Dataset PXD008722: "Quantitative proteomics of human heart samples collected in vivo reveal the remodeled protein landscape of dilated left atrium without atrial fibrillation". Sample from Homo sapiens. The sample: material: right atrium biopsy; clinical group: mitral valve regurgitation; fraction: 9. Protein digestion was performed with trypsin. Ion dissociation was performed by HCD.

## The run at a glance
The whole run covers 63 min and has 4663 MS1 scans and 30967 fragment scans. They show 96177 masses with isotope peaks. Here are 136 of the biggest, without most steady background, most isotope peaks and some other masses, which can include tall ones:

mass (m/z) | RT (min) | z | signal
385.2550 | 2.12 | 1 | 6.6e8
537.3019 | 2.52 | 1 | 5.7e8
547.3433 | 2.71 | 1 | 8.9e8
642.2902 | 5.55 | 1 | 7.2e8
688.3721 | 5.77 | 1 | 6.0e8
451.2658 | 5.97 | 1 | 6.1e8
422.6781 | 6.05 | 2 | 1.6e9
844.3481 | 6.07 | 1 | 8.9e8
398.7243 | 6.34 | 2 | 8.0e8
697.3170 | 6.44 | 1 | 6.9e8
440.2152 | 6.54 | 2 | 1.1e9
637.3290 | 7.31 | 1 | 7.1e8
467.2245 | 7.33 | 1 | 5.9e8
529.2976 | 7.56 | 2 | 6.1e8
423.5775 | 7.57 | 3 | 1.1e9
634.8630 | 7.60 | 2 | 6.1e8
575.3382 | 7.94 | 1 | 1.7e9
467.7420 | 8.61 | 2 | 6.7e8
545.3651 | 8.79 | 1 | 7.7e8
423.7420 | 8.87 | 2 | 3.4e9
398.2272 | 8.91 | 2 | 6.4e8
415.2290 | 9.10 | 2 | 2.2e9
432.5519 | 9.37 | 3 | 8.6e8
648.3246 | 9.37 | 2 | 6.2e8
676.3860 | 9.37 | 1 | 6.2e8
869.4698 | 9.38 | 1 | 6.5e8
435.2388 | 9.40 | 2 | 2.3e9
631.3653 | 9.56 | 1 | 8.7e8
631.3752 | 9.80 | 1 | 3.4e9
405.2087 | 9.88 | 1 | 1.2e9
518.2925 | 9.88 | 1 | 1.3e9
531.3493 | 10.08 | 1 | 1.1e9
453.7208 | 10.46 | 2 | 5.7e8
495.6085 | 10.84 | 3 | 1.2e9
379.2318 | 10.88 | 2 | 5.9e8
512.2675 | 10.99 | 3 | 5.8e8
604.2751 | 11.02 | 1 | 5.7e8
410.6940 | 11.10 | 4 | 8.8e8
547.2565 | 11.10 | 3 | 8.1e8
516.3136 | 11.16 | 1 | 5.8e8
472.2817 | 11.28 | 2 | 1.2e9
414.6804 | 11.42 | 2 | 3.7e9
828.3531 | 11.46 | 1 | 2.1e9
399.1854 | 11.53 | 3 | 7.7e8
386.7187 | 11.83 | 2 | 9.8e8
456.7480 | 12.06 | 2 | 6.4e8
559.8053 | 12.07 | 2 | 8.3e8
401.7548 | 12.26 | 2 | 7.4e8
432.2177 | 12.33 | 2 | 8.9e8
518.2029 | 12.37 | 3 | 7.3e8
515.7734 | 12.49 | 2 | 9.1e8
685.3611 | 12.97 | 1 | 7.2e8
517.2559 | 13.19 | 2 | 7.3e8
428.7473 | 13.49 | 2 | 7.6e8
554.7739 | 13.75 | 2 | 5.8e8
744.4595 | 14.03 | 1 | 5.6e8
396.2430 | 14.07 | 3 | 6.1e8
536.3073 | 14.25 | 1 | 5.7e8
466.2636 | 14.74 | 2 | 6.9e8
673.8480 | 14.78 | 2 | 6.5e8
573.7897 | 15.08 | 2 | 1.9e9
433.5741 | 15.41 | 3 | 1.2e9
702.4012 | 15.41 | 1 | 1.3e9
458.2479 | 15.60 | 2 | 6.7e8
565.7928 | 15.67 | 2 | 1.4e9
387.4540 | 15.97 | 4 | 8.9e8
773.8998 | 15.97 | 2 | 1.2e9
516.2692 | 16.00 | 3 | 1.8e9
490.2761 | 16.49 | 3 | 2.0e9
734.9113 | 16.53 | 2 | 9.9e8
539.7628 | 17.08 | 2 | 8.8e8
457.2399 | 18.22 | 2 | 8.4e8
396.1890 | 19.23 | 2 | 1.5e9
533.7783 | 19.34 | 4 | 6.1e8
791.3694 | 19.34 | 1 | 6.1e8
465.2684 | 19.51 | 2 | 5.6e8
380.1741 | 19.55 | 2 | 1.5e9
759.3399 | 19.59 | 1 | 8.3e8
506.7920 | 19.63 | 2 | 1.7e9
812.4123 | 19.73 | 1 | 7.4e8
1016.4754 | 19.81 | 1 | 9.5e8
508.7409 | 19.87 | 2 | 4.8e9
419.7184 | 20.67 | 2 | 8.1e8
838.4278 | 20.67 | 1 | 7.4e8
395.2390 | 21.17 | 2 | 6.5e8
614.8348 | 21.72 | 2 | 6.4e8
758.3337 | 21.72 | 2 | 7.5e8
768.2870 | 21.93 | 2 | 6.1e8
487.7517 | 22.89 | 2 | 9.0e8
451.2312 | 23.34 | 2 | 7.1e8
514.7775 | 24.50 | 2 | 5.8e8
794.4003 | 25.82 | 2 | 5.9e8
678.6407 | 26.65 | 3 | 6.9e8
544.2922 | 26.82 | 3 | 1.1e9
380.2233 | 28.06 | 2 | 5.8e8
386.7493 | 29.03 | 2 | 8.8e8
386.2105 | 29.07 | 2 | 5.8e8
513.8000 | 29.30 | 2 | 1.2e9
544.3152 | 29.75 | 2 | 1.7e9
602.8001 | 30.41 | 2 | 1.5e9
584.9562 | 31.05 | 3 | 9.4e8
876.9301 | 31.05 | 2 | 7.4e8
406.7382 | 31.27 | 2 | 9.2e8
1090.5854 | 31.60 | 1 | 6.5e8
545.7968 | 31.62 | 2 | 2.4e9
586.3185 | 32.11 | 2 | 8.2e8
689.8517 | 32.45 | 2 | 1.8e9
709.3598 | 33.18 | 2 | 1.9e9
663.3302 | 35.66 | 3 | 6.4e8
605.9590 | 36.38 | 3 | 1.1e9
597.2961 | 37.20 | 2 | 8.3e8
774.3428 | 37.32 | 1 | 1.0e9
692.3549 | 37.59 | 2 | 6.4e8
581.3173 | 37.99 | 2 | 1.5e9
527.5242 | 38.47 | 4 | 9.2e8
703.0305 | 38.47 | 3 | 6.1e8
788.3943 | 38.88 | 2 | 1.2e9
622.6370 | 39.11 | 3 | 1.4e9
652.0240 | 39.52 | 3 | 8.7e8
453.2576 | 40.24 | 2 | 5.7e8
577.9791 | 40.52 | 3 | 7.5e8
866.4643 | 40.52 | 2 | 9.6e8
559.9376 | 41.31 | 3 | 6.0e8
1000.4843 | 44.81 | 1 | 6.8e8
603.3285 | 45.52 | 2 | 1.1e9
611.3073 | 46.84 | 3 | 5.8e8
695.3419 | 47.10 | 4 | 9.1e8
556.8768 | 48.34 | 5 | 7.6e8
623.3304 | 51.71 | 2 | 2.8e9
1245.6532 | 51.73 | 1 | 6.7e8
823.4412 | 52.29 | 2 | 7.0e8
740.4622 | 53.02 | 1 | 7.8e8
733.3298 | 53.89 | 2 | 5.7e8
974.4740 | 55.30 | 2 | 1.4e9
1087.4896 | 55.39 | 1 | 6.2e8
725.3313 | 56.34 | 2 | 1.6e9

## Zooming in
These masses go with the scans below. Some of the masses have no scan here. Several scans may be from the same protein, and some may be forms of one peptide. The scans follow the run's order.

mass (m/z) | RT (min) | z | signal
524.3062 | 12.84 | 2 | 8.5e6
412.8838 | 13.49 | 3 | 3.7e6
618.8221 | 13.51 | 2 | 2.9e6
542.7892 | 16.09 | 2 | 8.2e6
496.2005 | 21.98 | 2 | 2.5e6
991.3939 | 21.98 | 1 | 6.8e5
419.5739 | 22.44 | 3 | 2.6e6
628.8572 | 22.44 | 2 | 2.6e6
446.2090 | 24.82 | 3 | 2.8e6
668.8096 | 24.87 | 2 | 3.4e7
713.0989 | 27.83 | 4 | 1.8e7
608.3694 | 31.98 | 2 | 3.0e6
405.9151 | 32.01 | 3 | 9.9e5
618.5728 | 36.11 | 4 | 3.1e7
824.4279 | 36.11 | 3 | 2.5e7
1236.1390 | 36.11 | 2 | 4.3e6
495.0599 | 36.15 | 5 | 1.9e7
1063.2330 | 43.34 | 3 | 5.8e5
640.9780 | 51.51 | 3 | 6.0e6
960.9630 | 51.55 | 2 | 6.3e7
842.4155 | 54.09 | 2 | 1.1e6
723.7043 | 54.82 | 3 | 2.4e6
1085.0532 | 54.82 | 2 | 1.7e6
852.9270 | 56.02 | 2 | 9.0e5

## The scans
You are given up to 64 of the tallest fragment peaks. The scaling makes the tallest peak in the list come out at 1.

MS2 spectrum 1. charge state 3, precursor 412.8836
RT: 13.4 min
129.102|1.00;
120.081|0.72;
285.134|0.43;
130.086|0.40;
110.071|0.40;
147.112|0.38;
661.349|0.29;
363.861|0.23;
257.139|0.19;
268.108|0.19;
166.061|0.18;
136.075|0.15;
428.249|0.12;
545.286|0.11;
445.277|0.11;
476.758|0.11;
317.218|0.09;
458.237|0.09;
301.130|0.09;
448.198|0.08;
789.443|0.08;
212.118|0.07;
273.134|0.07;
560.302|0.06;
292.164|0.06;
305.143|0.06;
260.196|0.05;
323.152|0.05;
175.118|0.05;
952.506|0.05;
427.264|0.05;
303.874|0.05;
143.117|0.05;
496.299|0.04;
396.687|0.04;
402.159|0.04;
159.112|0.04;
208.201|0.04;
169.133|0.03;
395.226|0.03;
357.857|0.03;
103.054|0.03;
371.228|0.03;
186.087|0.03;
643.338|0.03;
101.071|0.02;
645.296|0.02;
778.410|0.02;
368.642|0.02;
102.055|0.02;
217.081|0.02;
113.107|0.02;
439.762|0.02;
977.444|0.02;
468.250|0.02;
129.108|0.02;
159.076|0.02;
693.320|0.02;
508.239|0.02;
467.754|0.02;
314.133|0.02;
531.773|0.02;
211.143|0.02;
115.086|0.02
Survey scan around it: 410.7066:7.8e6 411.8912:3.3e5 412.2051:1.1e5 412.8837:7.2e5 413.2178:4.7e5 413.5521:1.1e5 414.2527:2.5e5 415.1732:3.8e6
Interpretation: FHYKTDQGIK
Probability: 99%
What each peak is:
  129.10 y1-H2O
  120.08 immonium F
  285.13 b2
  130.09 y1-NH3
  110.07 immonium H
  147.11 y1
  661.35 y6
  363.86 y9+++
  257.14 a2
  136.08 immonium Y
  428.25 y4-NH3
  545.29 y9++
  445.28 y4
  476.76 y8++
  317.22 y3
  301.13 HY internal
  448.20 b3
  789.44 y7
  273.13 HY-CO internal
  560.30 y5
  292.16 YK internal
  260.20 y2
  952.51 y8
  427.26 y4-H2O
  396.69 b6++
  402.16 TDQG internal
  159.11 y3++
  395.23 y7++
  186.09 QG internal
  643.34 y6-H2O
  101.07 immonium Q
  217.08 TD internal
  977.44 b8
  508.24 YKTD internal
  467.75 y8-H2O++

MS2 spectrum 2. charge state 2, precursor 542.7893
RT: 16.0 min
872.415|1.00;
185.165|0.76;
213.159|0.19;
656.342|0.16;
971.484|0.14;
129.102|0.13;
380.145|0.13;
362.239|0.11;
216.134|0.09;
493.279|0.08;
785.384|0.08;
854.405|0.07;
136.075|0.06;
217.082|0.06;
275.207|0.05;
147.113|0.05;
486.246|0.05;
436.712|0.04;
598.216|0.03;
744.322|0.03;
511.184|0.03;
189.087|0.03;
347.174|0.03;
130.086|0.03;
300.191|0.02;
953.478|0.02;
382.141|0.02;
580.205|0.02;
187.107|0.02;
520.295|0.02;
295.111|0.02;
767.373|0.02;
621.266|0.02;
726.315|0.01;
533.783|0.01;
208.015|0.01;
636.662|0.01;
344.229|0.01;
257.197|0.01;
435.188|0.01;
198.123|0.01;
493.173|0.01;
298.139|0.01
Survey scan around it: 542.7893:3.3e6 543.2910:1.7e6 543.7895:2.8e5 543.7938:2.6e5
Interpretation: LVSEYMSKK
Probability: 99%
What each peak is:
  872.42 y7
  185.17 a2
  213.16 b2
  656.34 y5
  971.48 y8
  129.10 y1-H2O
  380.15 SEY internal
  362.24 y3
  216.13 SK internal
  493.28 y4
  785.38 y6
  854.41 y7-H2O
  136.08 immonium Y
  217.08 SE internal
  275.21 y2
  147.11 y1
  486.25 y8++
  436.71 y7++
  511.18 SEYM internal
  189.09 SE-CO internal
  347.17 MSK internal
  130.09 y1-NH3
  300.19 b3
  953.48 y8-H2O
  382.14 YMS internal
  187.11 VS internal
  295.11 YM internal
  767.37 y6-H2O
  533.78 p-H2O++
  344.23 y3-H2O
  257.20 y2-H2O
  198.12 SK-H2O internal

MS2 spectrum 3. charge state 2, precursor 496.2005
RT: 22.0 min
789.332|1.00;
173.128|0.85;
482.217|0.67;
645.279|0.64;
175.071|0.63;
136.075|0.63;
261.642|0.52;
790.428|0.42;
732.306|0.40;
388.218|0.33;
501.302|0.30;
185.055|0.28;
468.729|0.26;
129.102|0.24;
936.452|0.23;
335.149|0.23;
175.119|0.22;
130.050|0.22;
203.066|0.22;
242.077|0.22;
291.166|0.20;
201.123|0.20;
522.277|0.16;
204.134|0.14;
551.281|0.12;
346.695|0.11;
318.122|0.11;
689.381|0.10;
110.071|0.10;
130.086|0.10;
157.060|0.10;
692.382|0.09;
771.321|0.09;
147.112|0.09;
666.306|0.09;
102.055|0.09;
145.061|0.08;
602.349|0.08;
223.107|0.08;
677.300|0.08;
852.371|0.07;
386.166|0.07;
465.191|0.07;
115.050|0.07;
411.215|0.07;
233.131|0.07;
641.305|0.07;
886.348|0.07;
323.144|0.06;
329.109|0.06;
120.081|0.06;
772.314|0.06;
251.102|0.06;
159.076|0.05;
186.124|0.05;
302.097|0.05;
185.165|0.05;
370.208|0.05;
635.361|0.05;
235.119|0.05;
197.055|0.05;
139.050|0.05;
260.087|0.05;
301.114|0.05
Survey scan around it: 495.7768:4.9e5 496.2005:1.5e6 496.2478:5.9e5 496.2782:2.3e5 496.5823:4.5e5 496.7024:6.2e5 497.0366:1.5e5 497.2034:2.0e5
Interpretation: DSGSYFC[Carbamidomethyl]R
Probability: 99%
What each peak is:
  789.33 y6
  482.22 y3
  645.28 y4
  175.07 a2
  136.08 immonium Y
  732.31 y5
  185.06 b2-H2O
  335.15 y2
  175.12 y1
  203.07 b2
  242.08 b3-H2O
  318.12 y2-NH3
  771.32 y6-H2O
  145.06 SG internal
  223.11 SY-CO internal
  386.17 y6-H2O++
  465.19 y3-NH3
  323.14 y4++
  329.11 b4-H2O
  120.08 immonium F
  772.31 y6-NH3
  251.10 SY internal
  260.09 b3
Further peaks fit a co-eluting peptide: SITSTPLSGK (2+, m/z 495.78): y1 147.11, b2 201.12, y2 204.13, y3 291.17, y5 501.30, y6 602.35, y7 689.38, y8 790.43

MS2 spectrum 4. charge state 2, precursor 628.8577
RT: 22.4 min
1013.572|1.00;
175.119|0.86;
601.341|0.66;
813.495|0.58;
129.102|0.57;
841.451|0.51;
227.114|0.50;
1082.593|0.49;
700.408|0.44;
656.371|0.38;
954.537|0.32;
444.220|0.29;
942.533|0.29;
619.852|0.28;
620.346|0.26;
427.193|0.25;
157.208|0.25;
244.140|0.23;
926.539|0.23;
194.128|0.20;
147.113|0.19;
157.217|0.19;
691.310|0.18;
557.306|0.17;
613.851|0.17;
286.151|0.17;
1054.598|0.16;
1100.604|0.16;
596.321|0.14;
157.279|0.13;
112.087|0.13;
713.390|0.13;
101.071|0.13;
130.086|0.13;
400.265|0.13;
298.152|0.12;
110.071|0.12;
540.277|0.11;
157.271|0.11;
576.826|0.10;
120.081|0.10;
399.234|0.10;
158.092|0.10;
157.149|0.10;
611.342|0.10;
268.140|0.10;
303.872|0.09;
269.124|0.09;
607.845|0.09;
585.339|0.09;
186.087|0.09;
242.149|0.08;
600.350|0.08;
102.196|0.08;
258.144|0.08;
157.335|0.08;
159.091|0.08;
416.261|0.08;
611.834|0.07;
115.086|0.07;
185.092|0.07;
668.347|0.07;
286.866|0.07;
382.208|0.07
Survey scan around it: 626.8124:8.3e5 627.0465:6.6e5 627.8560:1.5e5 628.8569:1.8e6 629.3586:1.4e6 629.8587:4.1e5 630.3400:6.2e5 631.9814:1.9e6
Interpretation: SRAELVGQLQR
Probability: 99%
What each peak is:
  1013.57 y9
  175.12 y1
  601.34 y5
  813.50 y7
  841.45 b8
  227.11 b2-NH3
  1082.59 b10
  700.41 y6
  656.37 b6
  954.54 b9
  444.22 b4
  942.53 y8
  619.85 p-H2O++
  620.35 p-NH3++
  427.19 b4-NH3
  244.14 b2
  926.54 a9
  557.31 b5
  286.15 y2-NH3
  1054.60 a10
  112.09 immonium R-NH3
  713.39 b7
  101.07 immonium Q
  298.15 b3-NH3
  540.28 b5-NH3
  576.83 y10-NH3++
  399.23 y3-NH3
  158.09 y1-NH3
  585.34 y10++
  186.09 GQ internal
  242.15 QL internal
  416.26 y3

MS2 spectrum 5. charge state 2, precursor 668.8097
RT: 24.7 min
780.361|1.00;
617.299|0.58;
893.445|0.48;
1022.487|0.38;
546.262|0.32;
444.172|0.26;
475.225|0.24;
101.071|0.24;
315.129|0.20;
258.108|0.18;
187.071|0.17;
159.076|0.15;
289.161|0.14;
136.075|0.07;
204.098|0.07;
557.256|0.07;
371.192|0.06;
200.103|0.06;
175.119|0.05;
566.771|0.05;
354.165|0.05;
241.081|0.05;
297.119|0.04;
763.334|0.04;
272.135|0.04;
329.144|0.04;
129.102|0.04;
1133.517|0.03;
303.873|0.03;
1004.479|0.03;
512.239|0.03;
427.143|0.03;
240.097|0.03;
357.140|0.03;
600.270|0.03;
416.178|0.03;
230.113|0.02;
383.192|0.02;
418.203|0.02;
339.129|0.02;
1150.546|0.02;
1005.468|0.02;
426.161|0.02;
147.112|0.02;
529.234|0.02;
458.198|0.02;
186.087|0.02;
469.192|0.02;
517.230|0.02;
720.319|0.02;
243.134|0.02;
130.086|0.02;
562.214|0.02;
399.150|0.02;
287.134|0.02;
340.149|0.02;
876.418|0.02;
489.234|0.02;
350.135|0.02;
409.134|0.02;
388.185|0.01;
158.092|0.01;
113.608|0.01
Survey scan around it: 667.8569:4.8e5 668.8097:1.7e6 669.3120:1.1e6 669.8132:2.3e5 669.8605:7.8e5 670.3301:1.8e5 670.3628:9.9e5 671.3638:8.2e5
Interpretation: DAQELYAAGENR
Probability: 99%
What each peak is:
  780.36 y7
  617.30 y6
  893.45 y8
  1022.49 y9
  546.26 y5
  444.17 b4
  475.23 y4
  101.07 immonium Q
  315.13 b3
  258.11 QE internal
  187.07 b2
  159.08 a2
  289.16 y2
  136.08 immonium Y
  557.26 b5
  371.19 QEL internal
  200.10 AQ internal
  175.12 y1
  566.77 y10-H2O++
  297.12 b3-H2O
  763.33 y7-NH3
  272.14 y2-NH3
  329.14 AQE internal
  1133.52 y10-NH3
  1004.48 y9-H2O
  427.14 b4-NH3
  240.10 QE-H2O internal
  600.27 y6-NH3
  416.18 a4
  230.11 QE-CO internal
  418.20 y3
  1150.55 y10
  1005.47 y9-NH3
  426.16 b4-H2O
  529.23 y5-NH3
  458.20 y4-NH3
  720.32 b6
  243.13 EL internal
  287.13 a3
  876.42 y8-NH3
  158.09 y1-NH3

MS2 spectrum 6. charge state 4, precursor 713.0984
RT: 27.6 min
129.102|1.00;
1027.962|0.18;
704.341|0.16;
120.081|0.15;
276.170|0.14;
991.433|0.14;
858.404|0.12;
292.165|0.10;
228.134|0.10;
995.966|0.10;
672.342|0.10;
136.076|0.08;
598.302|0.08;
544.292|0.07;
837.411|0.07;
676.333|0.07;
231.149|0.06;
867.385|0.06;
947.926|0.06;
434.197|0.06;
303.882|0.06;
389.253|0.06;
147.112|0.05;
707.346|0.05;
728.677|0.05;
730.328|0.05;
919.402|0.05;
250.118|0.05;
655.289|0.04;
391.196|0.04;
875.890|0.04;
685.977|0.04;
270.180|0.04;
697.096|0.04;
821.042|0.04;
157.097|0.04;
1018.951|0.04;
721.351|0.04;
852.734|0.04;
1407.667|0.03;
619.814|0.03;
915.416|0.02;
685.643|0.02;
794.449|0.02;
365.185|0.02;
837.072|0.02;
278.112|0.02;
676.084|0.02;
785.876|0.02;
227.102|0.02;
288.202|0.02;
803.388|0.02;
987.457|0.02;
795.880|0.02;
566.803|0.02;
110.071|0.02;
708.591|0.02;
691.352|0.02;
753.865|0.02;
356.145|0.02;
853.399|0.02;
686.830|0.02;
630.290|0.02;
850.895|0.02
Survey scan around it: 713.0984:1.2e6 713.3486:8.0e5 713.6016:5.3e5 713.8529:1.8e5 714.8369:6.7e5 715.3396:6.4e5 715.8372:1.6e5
Interpretation: no peptide assigned

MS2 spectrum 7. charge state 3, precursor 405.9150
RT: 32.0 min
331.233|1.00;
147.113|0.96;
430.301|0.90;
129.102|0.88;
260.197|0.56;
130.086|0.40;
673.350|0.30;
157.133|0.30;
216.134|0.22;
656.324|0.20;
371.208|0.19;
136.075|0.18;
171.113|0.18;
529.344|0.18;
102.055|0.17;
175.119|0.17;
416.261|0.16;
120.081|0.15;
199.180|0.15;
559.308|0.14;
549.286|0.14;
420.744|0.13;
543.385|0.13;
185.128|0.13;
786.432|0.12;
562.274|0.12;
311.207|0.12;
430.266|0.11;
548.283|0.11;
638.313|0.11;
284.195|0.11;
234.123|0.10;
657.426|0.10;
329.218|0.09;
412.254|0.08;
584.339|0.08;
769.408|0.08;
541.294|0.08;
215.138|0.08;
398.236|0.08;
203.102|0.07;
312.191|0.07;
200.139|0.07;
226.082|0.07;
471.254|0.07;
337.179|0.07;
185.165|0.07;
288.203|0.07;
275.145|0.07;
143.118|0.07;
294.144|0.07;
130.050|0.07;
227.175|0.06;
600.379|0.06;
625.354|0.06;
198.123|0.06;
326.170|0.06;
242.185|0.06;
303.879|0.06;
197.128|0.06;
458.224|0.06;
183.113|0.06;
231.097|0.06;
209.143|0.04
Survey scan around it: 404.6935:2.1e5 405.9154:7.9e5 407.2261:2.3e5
Interpretation: SKLTENLVALK
Probability: 99%
What each peak is:
  331.23 y3
  147.11 y1
  430.30 y4
  129.10 y1-H2O
  260.20 y2
  130.09 y1-NH3
  673.35 b6
  157.13 AL-CO internal
  216.13 b2
  656.32 b6-NH3
  171.11 VA internal
  102.06 immonium E
  559.31 b5
  543.39 y5
  185.13 AL internal
  786.43 b7
  311.21 b3-H2O
  430.27 b4
  284.20 LVA internal
  657.43 y6
  329.22 b3
  412.25 b4-H2O
  769.41 b7-NH3
  541.29 b5-H2O
  215.14 LT internal
  203.10 TE-CO internal
  312.19 b3-NH3
  337.18 b6++
  143.12 VA-CO internal
  198.12 b2-H2O
  242.19 y2-H2O
  197.13 LT-H2O internal
  458.22 LTEN internal
  231.10 TE internal

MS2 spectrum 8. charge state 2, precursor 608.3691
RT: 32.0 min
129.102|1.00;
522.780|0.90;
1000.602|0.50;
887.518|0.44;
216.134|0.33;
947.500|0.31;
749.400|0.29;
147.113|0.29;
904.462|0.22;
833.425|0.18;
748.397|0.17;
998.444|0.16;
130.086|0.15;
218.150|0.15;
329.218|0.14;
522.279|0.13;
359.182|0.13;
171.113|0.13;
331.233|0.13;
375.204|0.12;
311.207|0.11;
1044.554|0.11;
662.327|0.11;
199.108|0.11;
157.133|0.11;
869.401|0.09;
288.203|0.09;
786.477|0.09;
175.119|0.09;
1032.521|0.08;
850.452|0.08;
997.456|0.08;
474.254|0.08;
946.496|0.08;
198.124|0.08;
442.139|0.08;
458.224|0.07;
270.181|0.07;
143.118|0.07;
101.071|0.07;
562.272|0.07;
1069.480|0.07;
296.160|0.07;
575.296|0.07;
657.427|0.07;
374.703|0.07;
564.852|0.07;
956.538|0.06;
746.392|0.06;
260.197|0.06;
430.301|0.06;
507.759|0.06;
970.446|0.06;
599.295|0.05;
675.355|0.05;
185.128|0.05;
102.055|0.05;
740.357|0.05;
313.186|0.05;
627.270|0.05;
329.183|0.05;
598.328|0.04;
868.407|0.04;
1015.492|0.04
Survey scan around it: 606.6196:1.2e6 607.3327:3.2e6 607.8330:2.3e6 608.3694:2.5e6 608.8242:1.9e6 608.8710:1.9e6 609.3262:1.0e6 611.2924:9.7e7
Same neutral mass as scan 7, at another charge and at about the same time. The peaks in common include scan 7's b2, b3, y1, y2, y3, y4 and y6.
Interpretation: SKLTENLVALK
Probability: 99%
What each peak is:
  129.10 y1-H2O
  1000.60 y9
  887.52 y8
  216.13 b2
  147.11 y1
  130.09 y1-NH3
  329.22 b3
  331.23 y3
  311.21 b3-H2O
  199.11 b2-NH3
  786.48 y7
  198.12 b2-H2O
  458.22 LTEN internal
  657.43 y6
  564.85 y10++
  956.54 b9
  260.20 y2
  430.30 y4
  102.06 immonium E

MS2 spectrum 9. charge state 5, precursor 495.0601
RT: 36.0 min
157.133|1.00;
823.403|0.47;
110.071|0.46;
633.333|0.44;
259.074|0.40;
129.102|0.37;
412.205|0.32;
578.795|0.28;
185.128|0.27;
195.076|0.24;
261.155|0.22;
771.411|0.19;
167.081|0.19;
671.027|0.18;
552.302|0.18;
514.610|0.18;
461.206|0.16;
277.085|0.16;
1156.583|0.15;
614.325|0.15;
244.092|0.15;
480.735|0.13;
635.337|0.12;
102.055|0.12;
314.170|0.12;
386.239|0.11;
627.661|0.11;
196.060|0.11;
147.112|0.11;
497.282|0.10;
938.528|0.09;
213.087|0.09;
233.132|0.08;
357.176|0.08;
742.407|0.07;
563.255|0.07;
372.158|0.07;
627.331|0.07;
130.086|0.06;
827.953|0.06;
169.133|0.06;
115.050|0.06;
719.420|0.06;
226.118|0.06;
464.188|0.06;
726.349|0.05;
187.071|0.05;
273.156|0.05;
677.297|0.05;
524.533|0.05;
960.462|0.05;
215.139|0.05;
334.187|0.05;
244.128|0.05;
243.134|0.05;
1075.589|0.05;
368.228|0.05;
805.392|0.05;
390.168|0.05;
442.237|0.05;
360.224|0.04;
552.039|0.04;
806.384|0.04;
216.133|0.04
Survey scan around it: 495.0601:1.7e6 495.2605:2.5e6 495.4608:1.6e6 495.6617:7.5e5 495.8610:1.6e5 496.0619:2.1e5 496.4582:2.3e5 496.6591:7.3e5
Interpretation: AIEM[Oxidation]LGGELGSKIPVHPNDHVNK
Probability: 99%
What each peak is:
  157.13 a2
  823.40 y7
  110.07 immonium H
  633.33 y18+++
  259.07 EM[Oxidation]-H2O internal
  129.10 y1-H2O
  412.21 y7++
  578.80 y10++
  185.13 b2
  261.16 y2
  771.41 y14++
  671.03 y19+++
  552.30 y15+++
  514.61 y14+++
  461.21 b4
  277.09 EM[Oxidation] internal
  1156.58 y10
  614.33 y17+++
  244.09 GGE internal
  480.74 y8++
  635.34 y11++
  102.06 immonium E
  314.17 b3
  386.24 LGSK internal
  147.11 y1
  497.28 y4
  357.18 LGGE internal
  563.26 PNDHV internal
  372.16 IEM[Oxidation]-H2O internal
  130.09 y1-NH3
  827.95 y15++
  115.05 GG internal
  464.19 HPND internal
  726.35 y6
  187.07 GE internal
  273.16 GSK internal
  677.30 PNDHVN internal
  960.46 y8
  215.14 IE-CO internal
  334.19 PVH internal
  244.13 y2-NH3
  243.13 IE internal
  805.39 y7-H2O
  390.17 IEM[Oxidation] internal
  360.22 y3
  806.38 y7-NH3
  216.13 SK internal

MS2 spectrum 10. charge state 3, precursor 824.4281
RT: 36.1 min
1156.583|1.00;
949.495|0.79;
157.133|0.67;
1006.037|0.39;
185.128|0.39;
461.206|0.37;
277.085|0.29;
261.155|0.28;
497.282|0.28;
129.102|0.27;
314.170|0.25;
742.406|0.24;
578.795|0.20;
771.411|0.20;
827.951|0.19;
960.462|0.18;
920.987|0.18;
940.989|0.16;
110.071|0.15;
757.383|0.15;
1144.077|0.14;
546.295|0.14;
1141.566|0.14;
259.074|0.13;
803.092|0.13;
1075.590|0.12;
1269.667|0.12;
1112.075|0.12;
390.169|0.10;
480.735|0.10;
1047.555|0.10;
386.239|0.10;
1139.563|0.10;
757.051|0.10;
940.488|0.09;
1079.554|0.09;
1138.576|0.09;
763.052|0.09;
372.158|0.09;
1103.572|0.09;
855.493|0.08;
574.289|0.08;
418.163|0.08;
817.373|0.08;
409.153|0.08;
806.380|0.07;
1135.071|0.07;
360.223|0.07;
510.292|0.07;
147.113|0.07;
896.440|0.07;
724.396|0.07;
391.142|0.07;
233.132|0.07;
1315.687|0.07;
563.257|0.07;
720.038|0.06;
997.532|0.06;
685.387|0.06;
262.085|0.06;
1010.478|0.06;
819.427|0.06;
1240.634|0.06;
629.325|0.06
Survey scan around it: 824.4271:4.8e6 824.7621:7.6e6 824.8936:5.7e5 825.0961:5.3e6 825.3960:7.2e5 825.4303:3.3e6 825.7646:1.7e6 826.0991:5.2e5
The same neutral mass as scan 9, in a different charge state and at about the same time. Recurring here: that scan's y3, y4, y8, y8++, y10, y10++, y14++ and y15++.
Interpretation: AIEM[Oxidation]LGGELGSKIPVHPNDHVNK
Probability: 99%
What each peak is:
  1156.58 y10
  949.50 y18++
  157.13 a2
  1006.04 y19++
  185.13 b2
  461.21 b4
  277.09 EM[Oxidation] internal
  261.16 y2
  497.28 y4
  129.10 y1-H2O
  314.17 b3
  578.80 y10++
  771.41 y14++
  827.95 y15++
  960.46 y8
  920.99 y17++
  940.99 y18-NH3++
  110.07 immonium H
  1144.08 y21++
  546.30 a5
  259.07 EM[Oxidation]-H2O internal
  803.09 p-CH4SO+++
  1269.67 y11
  1112.08 y21-CH4SO++
  390.17 IEM[Oxidation] internal
  480.74 y8++
  1047.56 y20-CH4SO++
  386.24 LGSK internal
  1139.56 y10-NH3
  940.49 y18-H2O++
  1079.55 y20++
  1138.58 y10-H2O
  763.05 y21+++
  372.16 IEM[Oxidation]-H2O internal
  574.29 b5
  817.37 b8
  806.38 y7-NH3
  1135.07 y21-H2O++
  360.22 y3
  510.29 b5-CH4SO
  147.11 y1
  1315.69 b13
  563.26 PNDHV internal
  720.04 y20+++
  997.53 y19-NH3++

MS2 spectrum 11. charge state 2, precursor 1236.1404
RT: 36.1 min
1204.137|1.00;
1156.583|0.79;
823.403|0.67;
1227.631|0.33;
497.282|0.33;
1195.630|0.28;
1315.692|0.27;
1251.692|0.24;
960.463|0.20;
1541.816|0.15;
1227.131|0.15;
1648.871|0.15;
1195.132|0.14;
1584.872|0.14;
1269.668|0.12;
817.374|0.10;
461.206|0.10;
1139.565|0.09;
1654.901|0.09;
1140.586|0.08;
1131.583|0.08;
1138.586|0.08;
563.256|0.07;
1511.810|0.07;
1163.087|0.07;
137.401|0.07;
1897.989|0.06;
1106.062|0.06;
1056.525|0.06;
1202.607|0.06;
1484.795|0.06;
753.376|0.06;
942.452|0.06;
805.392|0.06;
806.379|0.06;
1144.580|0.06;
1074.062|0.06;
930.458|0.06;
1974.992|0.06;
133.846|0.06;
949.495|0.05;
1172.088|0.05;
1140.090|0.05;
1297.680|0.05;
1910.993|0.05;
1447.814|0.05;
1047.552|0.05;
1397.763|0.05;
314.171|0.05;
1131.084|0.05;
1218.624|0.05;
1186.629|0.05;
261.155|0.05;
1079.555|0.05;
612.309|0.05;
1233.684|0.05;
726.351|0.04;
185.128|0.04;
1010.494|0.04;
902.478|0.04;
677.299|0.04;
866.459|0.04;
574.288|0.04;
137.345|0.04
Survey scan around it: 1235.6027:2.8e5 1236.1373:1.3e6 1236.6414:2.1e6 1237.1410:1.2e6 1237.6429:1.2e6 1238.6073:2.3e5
Same neutral mass as scan 9, at another charge and at about the same time. Recurring here: scan 9's b3, b4, y2, y4, y6, y7, y8 and y10.
Interpretation: AIEM[Oxidation]LGGELGSKIPVHPNDHVNK
Probability: 99%
What each peak is:
  1204.14 p-CH4SO++
  1156.58 y10
  823.40 y7
  1227.63 p-NH3++
  497.28 y4
  1315.69 b13
  1251.69 b13-CH4SO
  960.46 y8
  1541.82 y14
  1227.13 p-H2O++
  1648.87 b16
  1584.87 b16-CH4SO
  1269.67 y11
  817.37 b8
  461.21 b4
  1139.57 y10-NH3
  1654.90 y15
  563.26 PNDHV internal
  1511.81 b15
  1163.09 b22++
  1897.99 y18
  1106.06 b21++
  1056.53 b20++
  1202.61 b12
  1484.80 y13
  753.38 b8-CH4SO
  942.45 y8-H2O
  805.39 y7-H2O
  806.38 y7-NH3
  930.46 b9
  1974.99 b19
  949.50 y18++
  1297.68 b13-H2O
  1910.99 b19-CH4SO
  1447.81 b15-CH4SO
  1047.55 y20-CH4SO++
  1397.76 y12
  314.17 b3
  261.16 y2
  1079.56 y20++
  612.31 y5
  726.35 y6
  185.13 b2
  677.30 PNDHVN internal
  866.46 b9-CH4SO
  574.29 b5

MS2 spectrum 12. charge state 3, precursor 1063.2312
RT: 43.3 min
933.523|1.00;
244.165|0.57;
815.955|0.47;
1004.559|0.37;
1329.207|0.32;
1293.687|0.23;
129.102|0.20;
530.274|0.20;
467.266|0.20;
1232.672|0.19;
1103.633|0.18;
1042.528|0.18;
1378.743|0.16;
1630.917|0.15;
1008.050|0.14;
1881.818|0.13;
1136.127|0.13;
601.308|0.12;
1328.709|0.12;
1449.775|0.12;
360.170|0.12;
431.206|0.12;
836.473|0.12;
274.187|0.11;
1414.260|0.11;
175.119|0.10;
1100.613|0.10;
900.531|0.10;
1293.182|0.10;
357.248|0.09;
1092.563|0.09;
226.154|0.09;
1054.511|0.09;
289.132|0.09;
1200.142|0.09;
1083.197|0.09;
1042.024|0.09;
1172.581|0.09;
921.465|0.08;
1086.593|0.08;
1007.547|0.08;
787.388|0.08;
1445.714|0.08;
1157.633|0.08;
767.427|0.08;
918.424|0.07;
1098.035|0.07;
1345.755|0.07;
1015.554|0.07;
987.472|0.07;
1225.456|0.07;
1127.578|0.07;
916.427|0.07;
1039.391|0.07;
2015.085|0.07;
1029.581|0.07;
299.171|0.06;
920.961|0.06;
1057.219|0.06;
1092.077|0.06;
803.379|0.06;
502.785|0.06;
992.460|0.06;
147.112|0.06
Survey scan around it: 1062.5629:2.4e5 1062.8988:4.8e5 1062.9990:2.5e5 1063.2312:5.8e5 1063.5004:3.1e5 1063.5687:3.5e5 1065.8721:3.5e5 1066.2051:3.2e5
Interpretation: C[Carbamidomethyl]KAAVAWEAGKPLSIEEIEVAPPKAHEVR with an M+2 precursor
Probability: 99%
What each peak is:
  933.52 y8
  1004.56 y9
  1329.21 y24++ 13C
  1293.69 y23++ 13C
  530.27 b5
  467.27 y8++
  1232.67 y11
  1103.63 y10
  1042.53 b19++ 13C
  1008.05 y18++ 13C
  601.31 b6
  1328.71 y24++
  360.17 b3
  431.21 b4
  836.47 y7
  274.19 y2
  175.12 y1
  1293.18 y23++
  226.15 KP internal
  289.13 b2
  1200.14 y22++
  1042.02 b19++
  1172.58 b11
  921.47 b17++ 13C
  1086.59 y10-NH3
  1007.55 y18++
  787.39 b7
  1345.76 y12
  987.47 b9
  916.43 b8
  920.96 b17++
  502.79 y9++

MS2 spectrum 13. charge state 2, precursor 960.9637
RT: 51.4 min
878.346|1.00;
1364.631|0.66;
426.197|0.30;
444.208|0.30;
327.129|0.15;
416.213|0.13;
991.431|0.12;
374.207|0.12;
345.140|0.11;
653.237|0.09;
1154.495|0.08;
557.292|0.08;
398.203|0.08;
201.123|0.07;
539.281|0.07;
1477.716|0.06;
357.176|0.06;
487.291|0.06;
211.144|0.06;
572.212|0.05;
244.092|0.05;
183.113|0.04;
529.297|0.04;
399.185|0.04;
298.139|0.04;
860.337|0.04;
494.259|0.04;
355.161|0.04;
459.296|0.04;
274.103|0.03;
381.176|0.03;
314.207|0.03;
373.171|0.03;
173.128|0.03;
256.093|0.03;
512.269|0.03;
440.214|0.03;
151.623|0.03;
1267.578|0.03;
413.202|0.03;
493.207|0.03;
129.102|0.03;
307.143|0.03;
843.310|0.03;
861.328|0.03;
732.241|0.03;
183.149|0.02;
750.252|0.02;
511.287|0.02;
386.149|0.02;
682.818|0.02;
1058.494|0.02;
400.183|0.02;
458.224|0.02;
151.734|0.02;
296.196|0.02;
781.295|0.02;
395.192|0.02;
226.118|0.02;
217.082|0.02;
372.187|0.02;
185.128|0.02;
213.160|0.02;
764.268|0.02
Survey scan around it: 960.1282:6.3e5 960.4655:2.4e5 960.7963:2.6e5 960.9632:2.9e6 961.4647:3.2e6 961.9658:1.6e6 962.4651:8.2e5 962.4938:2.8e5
Interpretation: AGDTVIPLYIPQC[Carbamidomethyl]GEC[Carbamidomethyl]K
Probability: 99%
What each peak is:
  878.35 y7
  1364.63 y11
  426.20 b5-H2O
  444.21 b5
  327.13 b4-H2O
  416.21 a5
  991.43 y8
  374.21 PLY internal
  345.14 b4
  653.24 y5
  1154.50 y9
  557.29 b6
  201.12 TV internal
  539.28 b6-H2O
  1477.72 y12
  487.29 IPLY internal
  211.14 IP internal
  572.21 PQC[Carbamidomethyl]GE internal
  244.09 b3
  183.11 TV-H2O internal
  529.30 a6
  860.34 y7-H2O
  274.10 GDT internal
  314.21 TVI internal
  373.17 GDTV internal
  173.13 TV-CO internal
  256.09 GDT-H2O internal
  1267.58 y10
  493.21 y4
  129.10 y1-H2O
  307.14 y2
  861.33 y7-NH3
  732.24 PQC[Carbamidomethyl]GEC[Carbamidomethyl] internal
  183.15 IP-CO internal
  386.15 PQC[Carbamidomethyl] internal
  682.82 y11++
  296.20 TVI-H2O internal
  781.30 y6
  226.12 PQ internal
  217.08 DT internal
  213.16 VI internal
  764.27 y6-NH3

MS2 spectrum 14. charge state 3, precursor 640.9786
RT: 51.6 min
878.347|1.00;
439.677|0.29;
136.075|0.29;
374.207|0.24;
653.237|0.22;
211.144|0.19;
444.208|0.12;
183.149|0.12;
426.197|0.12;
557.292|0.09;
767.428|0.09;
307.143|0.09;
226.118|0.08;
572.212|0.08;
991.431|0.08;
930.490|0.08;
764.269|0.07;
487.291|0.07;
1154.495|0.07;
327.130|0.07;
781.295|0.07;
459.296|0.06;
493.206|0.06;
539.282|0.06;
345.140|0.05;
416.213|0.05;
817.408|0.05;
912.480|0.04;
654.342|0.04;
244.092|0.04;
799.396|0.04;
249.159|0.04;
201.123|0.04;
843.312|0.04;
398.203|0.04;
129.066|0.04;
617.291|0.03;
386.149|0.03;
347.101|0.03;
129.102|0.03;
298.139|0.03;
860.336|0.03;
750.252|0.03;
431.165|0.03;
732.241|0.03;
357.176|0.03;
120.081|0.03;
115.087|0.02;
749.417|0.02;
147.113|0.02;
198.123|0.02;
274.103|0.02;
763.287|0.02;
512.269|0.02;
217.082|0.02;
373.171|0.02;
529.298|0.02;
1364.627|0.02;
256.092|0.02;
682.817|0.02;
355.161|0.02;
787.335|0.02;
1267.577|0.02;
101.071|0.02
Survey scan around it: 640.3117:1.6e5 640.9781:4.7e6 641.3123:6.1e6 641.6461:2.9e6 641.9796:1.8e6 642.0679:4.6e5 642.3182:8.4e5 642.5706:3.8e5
Same neutral mass as scan 13, in a different charge state and at about the same time. Shared peaks include that scan's y5, y6, y7, y8, y9, y10, y11 and y11++.
Interpretation: AGDTVIPLYIPQC[Carbamidomethyl]GEC[Carbamidomethyl]K
Probability: 99%
What each peak is:
  878.35 y7
  439.68 y7++
  136.08 immonium Y
  374.21 PLY internal
  653.24 y5
  211.14 IP internal
  444.21 b5
  183.15 IP-CO internal
  426.20 b5-H2O
  557.29 b6
  767.43 b8
  307.14 y2
  226.12 PQ internal
  572.21 PQC[Carbamidomethyl]GE internal
  991.43 y8
  930.49 b9
  764.27 y6-NH3
  487.29 IPLY internal
  1154.50 y9
  327.13 b4-H2O
  781.30 y6
  493.21 y4
  539.28 b6-H2O
  345.14 b4
  416.21 a5
  912.48 b9-H2O
  654.34 b7
  244.09 b3
  201.12 TV internal
  129.07 b2
  386.15 PQC[Carbamidomethyl] internal
  347.10 C[Carbamidomethyl]GE internal
  129.10 y1-H2O
  860.34 y7-H2O
  431.17 y7-NH3++
  732.24 PQC[Carbamidomethyl]GEC[Carbamidomethyl] internal
  749.42 b8-H2O
  147.11 y1
  198.12 PQ-CO internal
  274.10 GDT internal
  763.29 y6-H2O
  217.08 DT internal
  373.17 GDTV internal
  529.30 a6
  1364.63 y11
  256.09 GDT-H2O internal
  682.82 y11++
  1267.58 y10
  101.07 a2

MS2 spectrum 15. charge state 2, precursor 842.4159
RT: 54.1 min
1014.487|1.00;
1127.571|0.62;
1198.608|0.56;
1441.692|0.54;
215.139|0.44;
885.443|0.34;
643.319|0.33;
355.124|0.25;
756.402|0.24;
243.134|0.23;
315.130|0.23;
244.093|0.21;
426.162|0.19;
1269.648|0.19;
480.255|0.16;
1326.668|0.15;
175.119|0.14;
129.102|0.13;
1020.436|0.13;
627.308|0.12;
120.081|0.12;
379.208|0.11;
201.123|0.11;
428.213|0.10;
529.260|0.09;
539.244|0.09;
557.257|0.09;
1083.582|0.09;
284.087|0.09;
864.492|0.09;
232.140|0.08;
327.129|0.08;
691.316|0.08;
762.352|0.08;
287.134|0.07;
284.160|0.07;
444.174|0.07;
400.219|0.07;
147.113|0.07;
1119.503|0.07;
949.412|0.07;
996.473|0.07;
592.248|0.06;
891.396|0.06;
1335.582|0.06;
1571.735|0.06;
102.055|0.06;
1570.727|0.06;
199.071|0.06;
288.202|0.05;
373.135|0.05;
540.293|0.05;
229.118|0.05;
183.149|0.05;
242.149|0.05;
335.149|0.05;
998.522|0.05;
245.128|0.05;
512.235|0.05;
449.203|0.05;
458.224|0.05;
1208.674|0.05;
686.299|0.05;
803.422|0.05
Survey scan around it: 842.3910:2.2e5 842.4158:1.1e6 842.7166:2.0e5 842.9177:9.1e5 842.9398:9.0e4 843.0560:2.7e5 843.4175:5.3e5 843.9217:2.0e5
Interpretation: IEN[Deamidated]GAAIEEIYTFGR
Probability: 99%
What each peak is:
  1014.49 y8
  1127.57 y9
  1198.61 y10
  1441.69 y13
  215.14 a2
  885.44 y7
  643.32 y5
  756.40 y6
  243.13 b2
  315.13 N[Deamidated]GAA internal
  244.09 N[Deamidated]GA internal
  1269.65 y11
  480.26 y4
  1326.67 y12
  175.12 y1
  120.08 immonium F
  379.21 y3
  529.26 a6
  539.24 b6-H2O
  557.26 b6
  232.14 y2
  996.47 y8-H2O
  1571.74 y14 13C
  102.06 immonium E
  1570.73 y14
  373.14 EN[Deamidated]GA internal

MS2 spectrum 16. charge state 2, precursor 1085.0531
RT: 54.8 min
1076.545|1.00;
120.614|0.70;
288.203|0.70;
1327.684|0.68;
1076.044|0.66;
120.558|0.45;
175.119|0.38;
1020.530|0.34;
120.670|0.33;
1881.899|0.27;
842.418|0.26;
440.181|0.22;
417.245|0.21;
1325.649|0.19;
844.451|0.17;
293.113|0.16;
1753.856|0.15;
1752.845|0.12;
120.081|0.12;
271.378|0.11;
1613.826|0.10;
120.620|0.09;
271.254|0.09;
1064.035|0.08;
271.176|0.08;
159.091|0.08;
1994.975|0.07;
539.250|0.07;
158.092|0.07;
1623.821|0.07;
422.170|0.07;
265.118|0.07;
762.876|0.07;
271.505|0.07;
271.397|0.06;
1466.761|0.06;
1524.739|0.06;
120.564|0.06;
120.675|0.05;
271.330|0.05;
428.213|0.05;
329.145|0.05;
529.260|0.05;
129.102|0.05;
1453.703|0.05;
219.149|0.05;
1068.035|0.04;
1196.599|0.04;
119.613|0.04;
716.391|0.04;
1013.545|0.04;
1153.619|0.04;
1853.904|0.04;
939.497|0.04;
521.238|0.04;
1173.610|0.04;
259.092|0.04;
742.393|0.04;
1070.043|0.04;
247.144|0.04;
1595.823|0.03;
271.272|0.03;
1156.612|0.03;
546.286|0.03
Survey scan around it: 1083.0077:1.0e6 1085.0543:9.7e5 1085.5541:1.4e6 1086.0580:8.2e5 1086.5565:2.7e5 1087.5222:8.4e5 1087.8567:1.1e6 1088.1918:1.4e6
Interpretation: EYFVFRPGSIEQAVEEIR
Probability: 99%
What each peak is:
  1076.55 p-NH3++
  288.20 y2
  1327.68 y12
  1076.04 p-H2O++
  175.12 y1
  1020.53 y17++
  1881.90 b16
  842.42 b6
  440.18 b3
  417.25 y3
  1325.65 b11
  844.45 y7
  293.11 b2
  1753.86 b15 13C
  1752.85 b15
  120.08 immonium F
  1613.83 y14-NH3
  271.18 y2-NH3
  1994.98 b17
  539.25 b4
  158.09 y1-NH3
  1623.82 b14
  422.17 b3-H2O
  265.12 a2
  762.88 b13++
  1466.76 y13-NH3
  1524.74 b13
  428.21 EQAV internal
  329.15 EQA internal
  529.26 y4-NH3
  1453.70 b12
  219.15 FV-CO internal
  1196.60 b10
  716.39 y6
  1853.90 a16
  521.24 b4-H2O
  1173.61 y10
  259.09 EE internal
  742.39 y13++
  247.14 FV internal
  1595.82 a14
  546.29 y4

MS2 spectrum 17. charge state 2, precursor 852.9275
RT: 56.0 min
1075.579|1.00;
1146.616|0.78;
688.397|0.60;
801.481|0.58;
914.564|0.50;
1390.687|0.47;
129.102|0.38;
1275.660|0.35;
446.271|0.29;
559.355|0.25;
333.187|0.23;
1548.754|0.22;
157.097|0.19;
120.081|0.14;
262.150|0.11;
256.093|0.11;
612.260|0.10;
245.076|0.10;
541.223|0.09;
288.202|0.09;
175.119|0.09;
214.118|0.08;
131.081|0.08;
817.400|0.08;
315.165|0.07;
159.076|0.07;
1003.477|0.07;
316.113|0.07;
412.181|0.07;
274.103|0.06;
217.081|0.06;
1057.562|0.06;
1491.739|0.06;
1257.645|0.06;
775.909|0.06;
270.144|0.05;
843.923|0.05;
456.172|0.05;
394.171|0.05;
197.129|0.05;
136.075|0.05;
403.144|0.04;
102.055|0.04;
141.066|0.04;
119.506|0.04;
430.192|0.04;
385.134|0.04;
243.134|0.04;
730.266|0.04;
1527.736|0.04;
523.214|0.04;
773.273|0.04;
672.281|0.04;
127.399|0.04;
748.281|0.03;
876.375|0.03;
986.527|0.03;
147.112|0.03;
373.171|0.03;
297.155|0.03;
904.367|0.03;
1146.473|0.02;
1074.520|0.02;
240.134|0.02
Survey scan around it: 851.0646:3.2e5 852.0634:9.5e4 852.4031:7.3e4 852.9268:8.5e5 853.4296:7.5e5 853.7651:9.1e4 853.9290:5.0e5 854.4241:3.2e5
Interpretation: no confident match

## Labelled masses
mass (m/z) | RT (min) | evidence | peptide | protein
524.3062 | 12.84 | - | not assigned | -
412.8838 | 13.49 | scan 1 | FHYKTDQGIK | CAT
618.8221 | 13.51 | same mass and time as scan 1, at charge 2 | FHYKTDQGIK | CAT
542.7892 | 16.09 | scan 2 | LVSEYMSKK | ADH5
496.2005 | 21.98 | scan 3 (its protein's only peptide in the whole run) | DSGSYFC[Carbamidomethyl]R | FCGR3B (or a close relative) (rests on one peptide)
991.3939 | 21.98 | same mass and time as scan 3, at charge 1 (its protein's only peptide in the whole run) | DSGSYFC[Carbamidomethyl]R | FCGR3B (or a close relative) (rests on one peptide)
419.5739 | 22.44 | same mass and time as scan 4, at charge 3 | SRAELVGQLQR | LHPP
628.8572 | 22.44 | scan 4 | SRAELVGQLQR | LHPP
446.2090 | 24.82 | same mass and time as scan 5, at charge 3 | DAQELYAAGENR | ANXA11
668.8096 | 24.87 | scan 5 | DAQELYAAGENR | ANXA11
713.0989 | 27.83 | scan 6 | not assigned | -
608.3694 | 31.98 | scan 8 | SKLTENLVALK | CDK18 (or a close relative)
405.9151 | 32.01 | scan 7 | SKLTENLVALK | CDK18 (or a close relative)
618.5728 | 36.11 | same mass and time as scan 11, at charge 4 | AIEM[Oxidation]LGGELGSKIPVHPNDHVNK | FH
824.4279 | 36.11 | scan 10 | AIEM[Oxidation]LGGELGSKIPVHPNDHVNK | FH
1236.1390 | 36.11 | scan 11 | AIEM[Oxidation]LGGELGSKIPVHPNDHVNK | FH
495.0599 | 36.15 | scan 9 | AIEM[Oxidation]LGGELGSKIPVHPNDHVNK | FH
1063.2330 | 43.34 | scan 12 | C[Carbamidomethyl]KAAVAWEAGKPLSIEEIEVAPPKAHEVR with an M+2 precursor | ADH5
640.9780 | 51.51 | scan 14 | AGDTVIPLYIPQC[Carbamidomethyl]GEC[Carbamidomethyl]K | ADH5
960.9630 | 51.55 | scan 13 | AGDTVIPLYIPQC[Carbamidomethyl]GEC[Carbamidomethyl]K | ADH5
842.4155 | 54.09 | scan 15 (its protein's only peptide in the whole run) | IEN[Deamidated]GAAIEEIYTFGR | STK33 (rests on one peptide)
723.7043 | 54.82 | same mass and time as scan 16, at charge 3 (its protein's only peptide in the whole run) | EYFVFRPGSIEQAVEEIR | TPRG1L (rests on one peptide)
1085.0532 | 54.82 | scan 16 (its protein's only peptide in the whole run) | EYFVFRPGSIEQAVEEIR | TPRG1L (rests on one peptide)
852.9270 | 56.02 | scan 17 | not assigned | -

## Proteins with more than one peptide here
- Scans 2, 12, 13 and 14: 3 peptides of Alcohol dehydrogenase class-3 (ADH5, P11766). These scans cover residues 8-36, 85-101 and 331-339 of its 374 residues.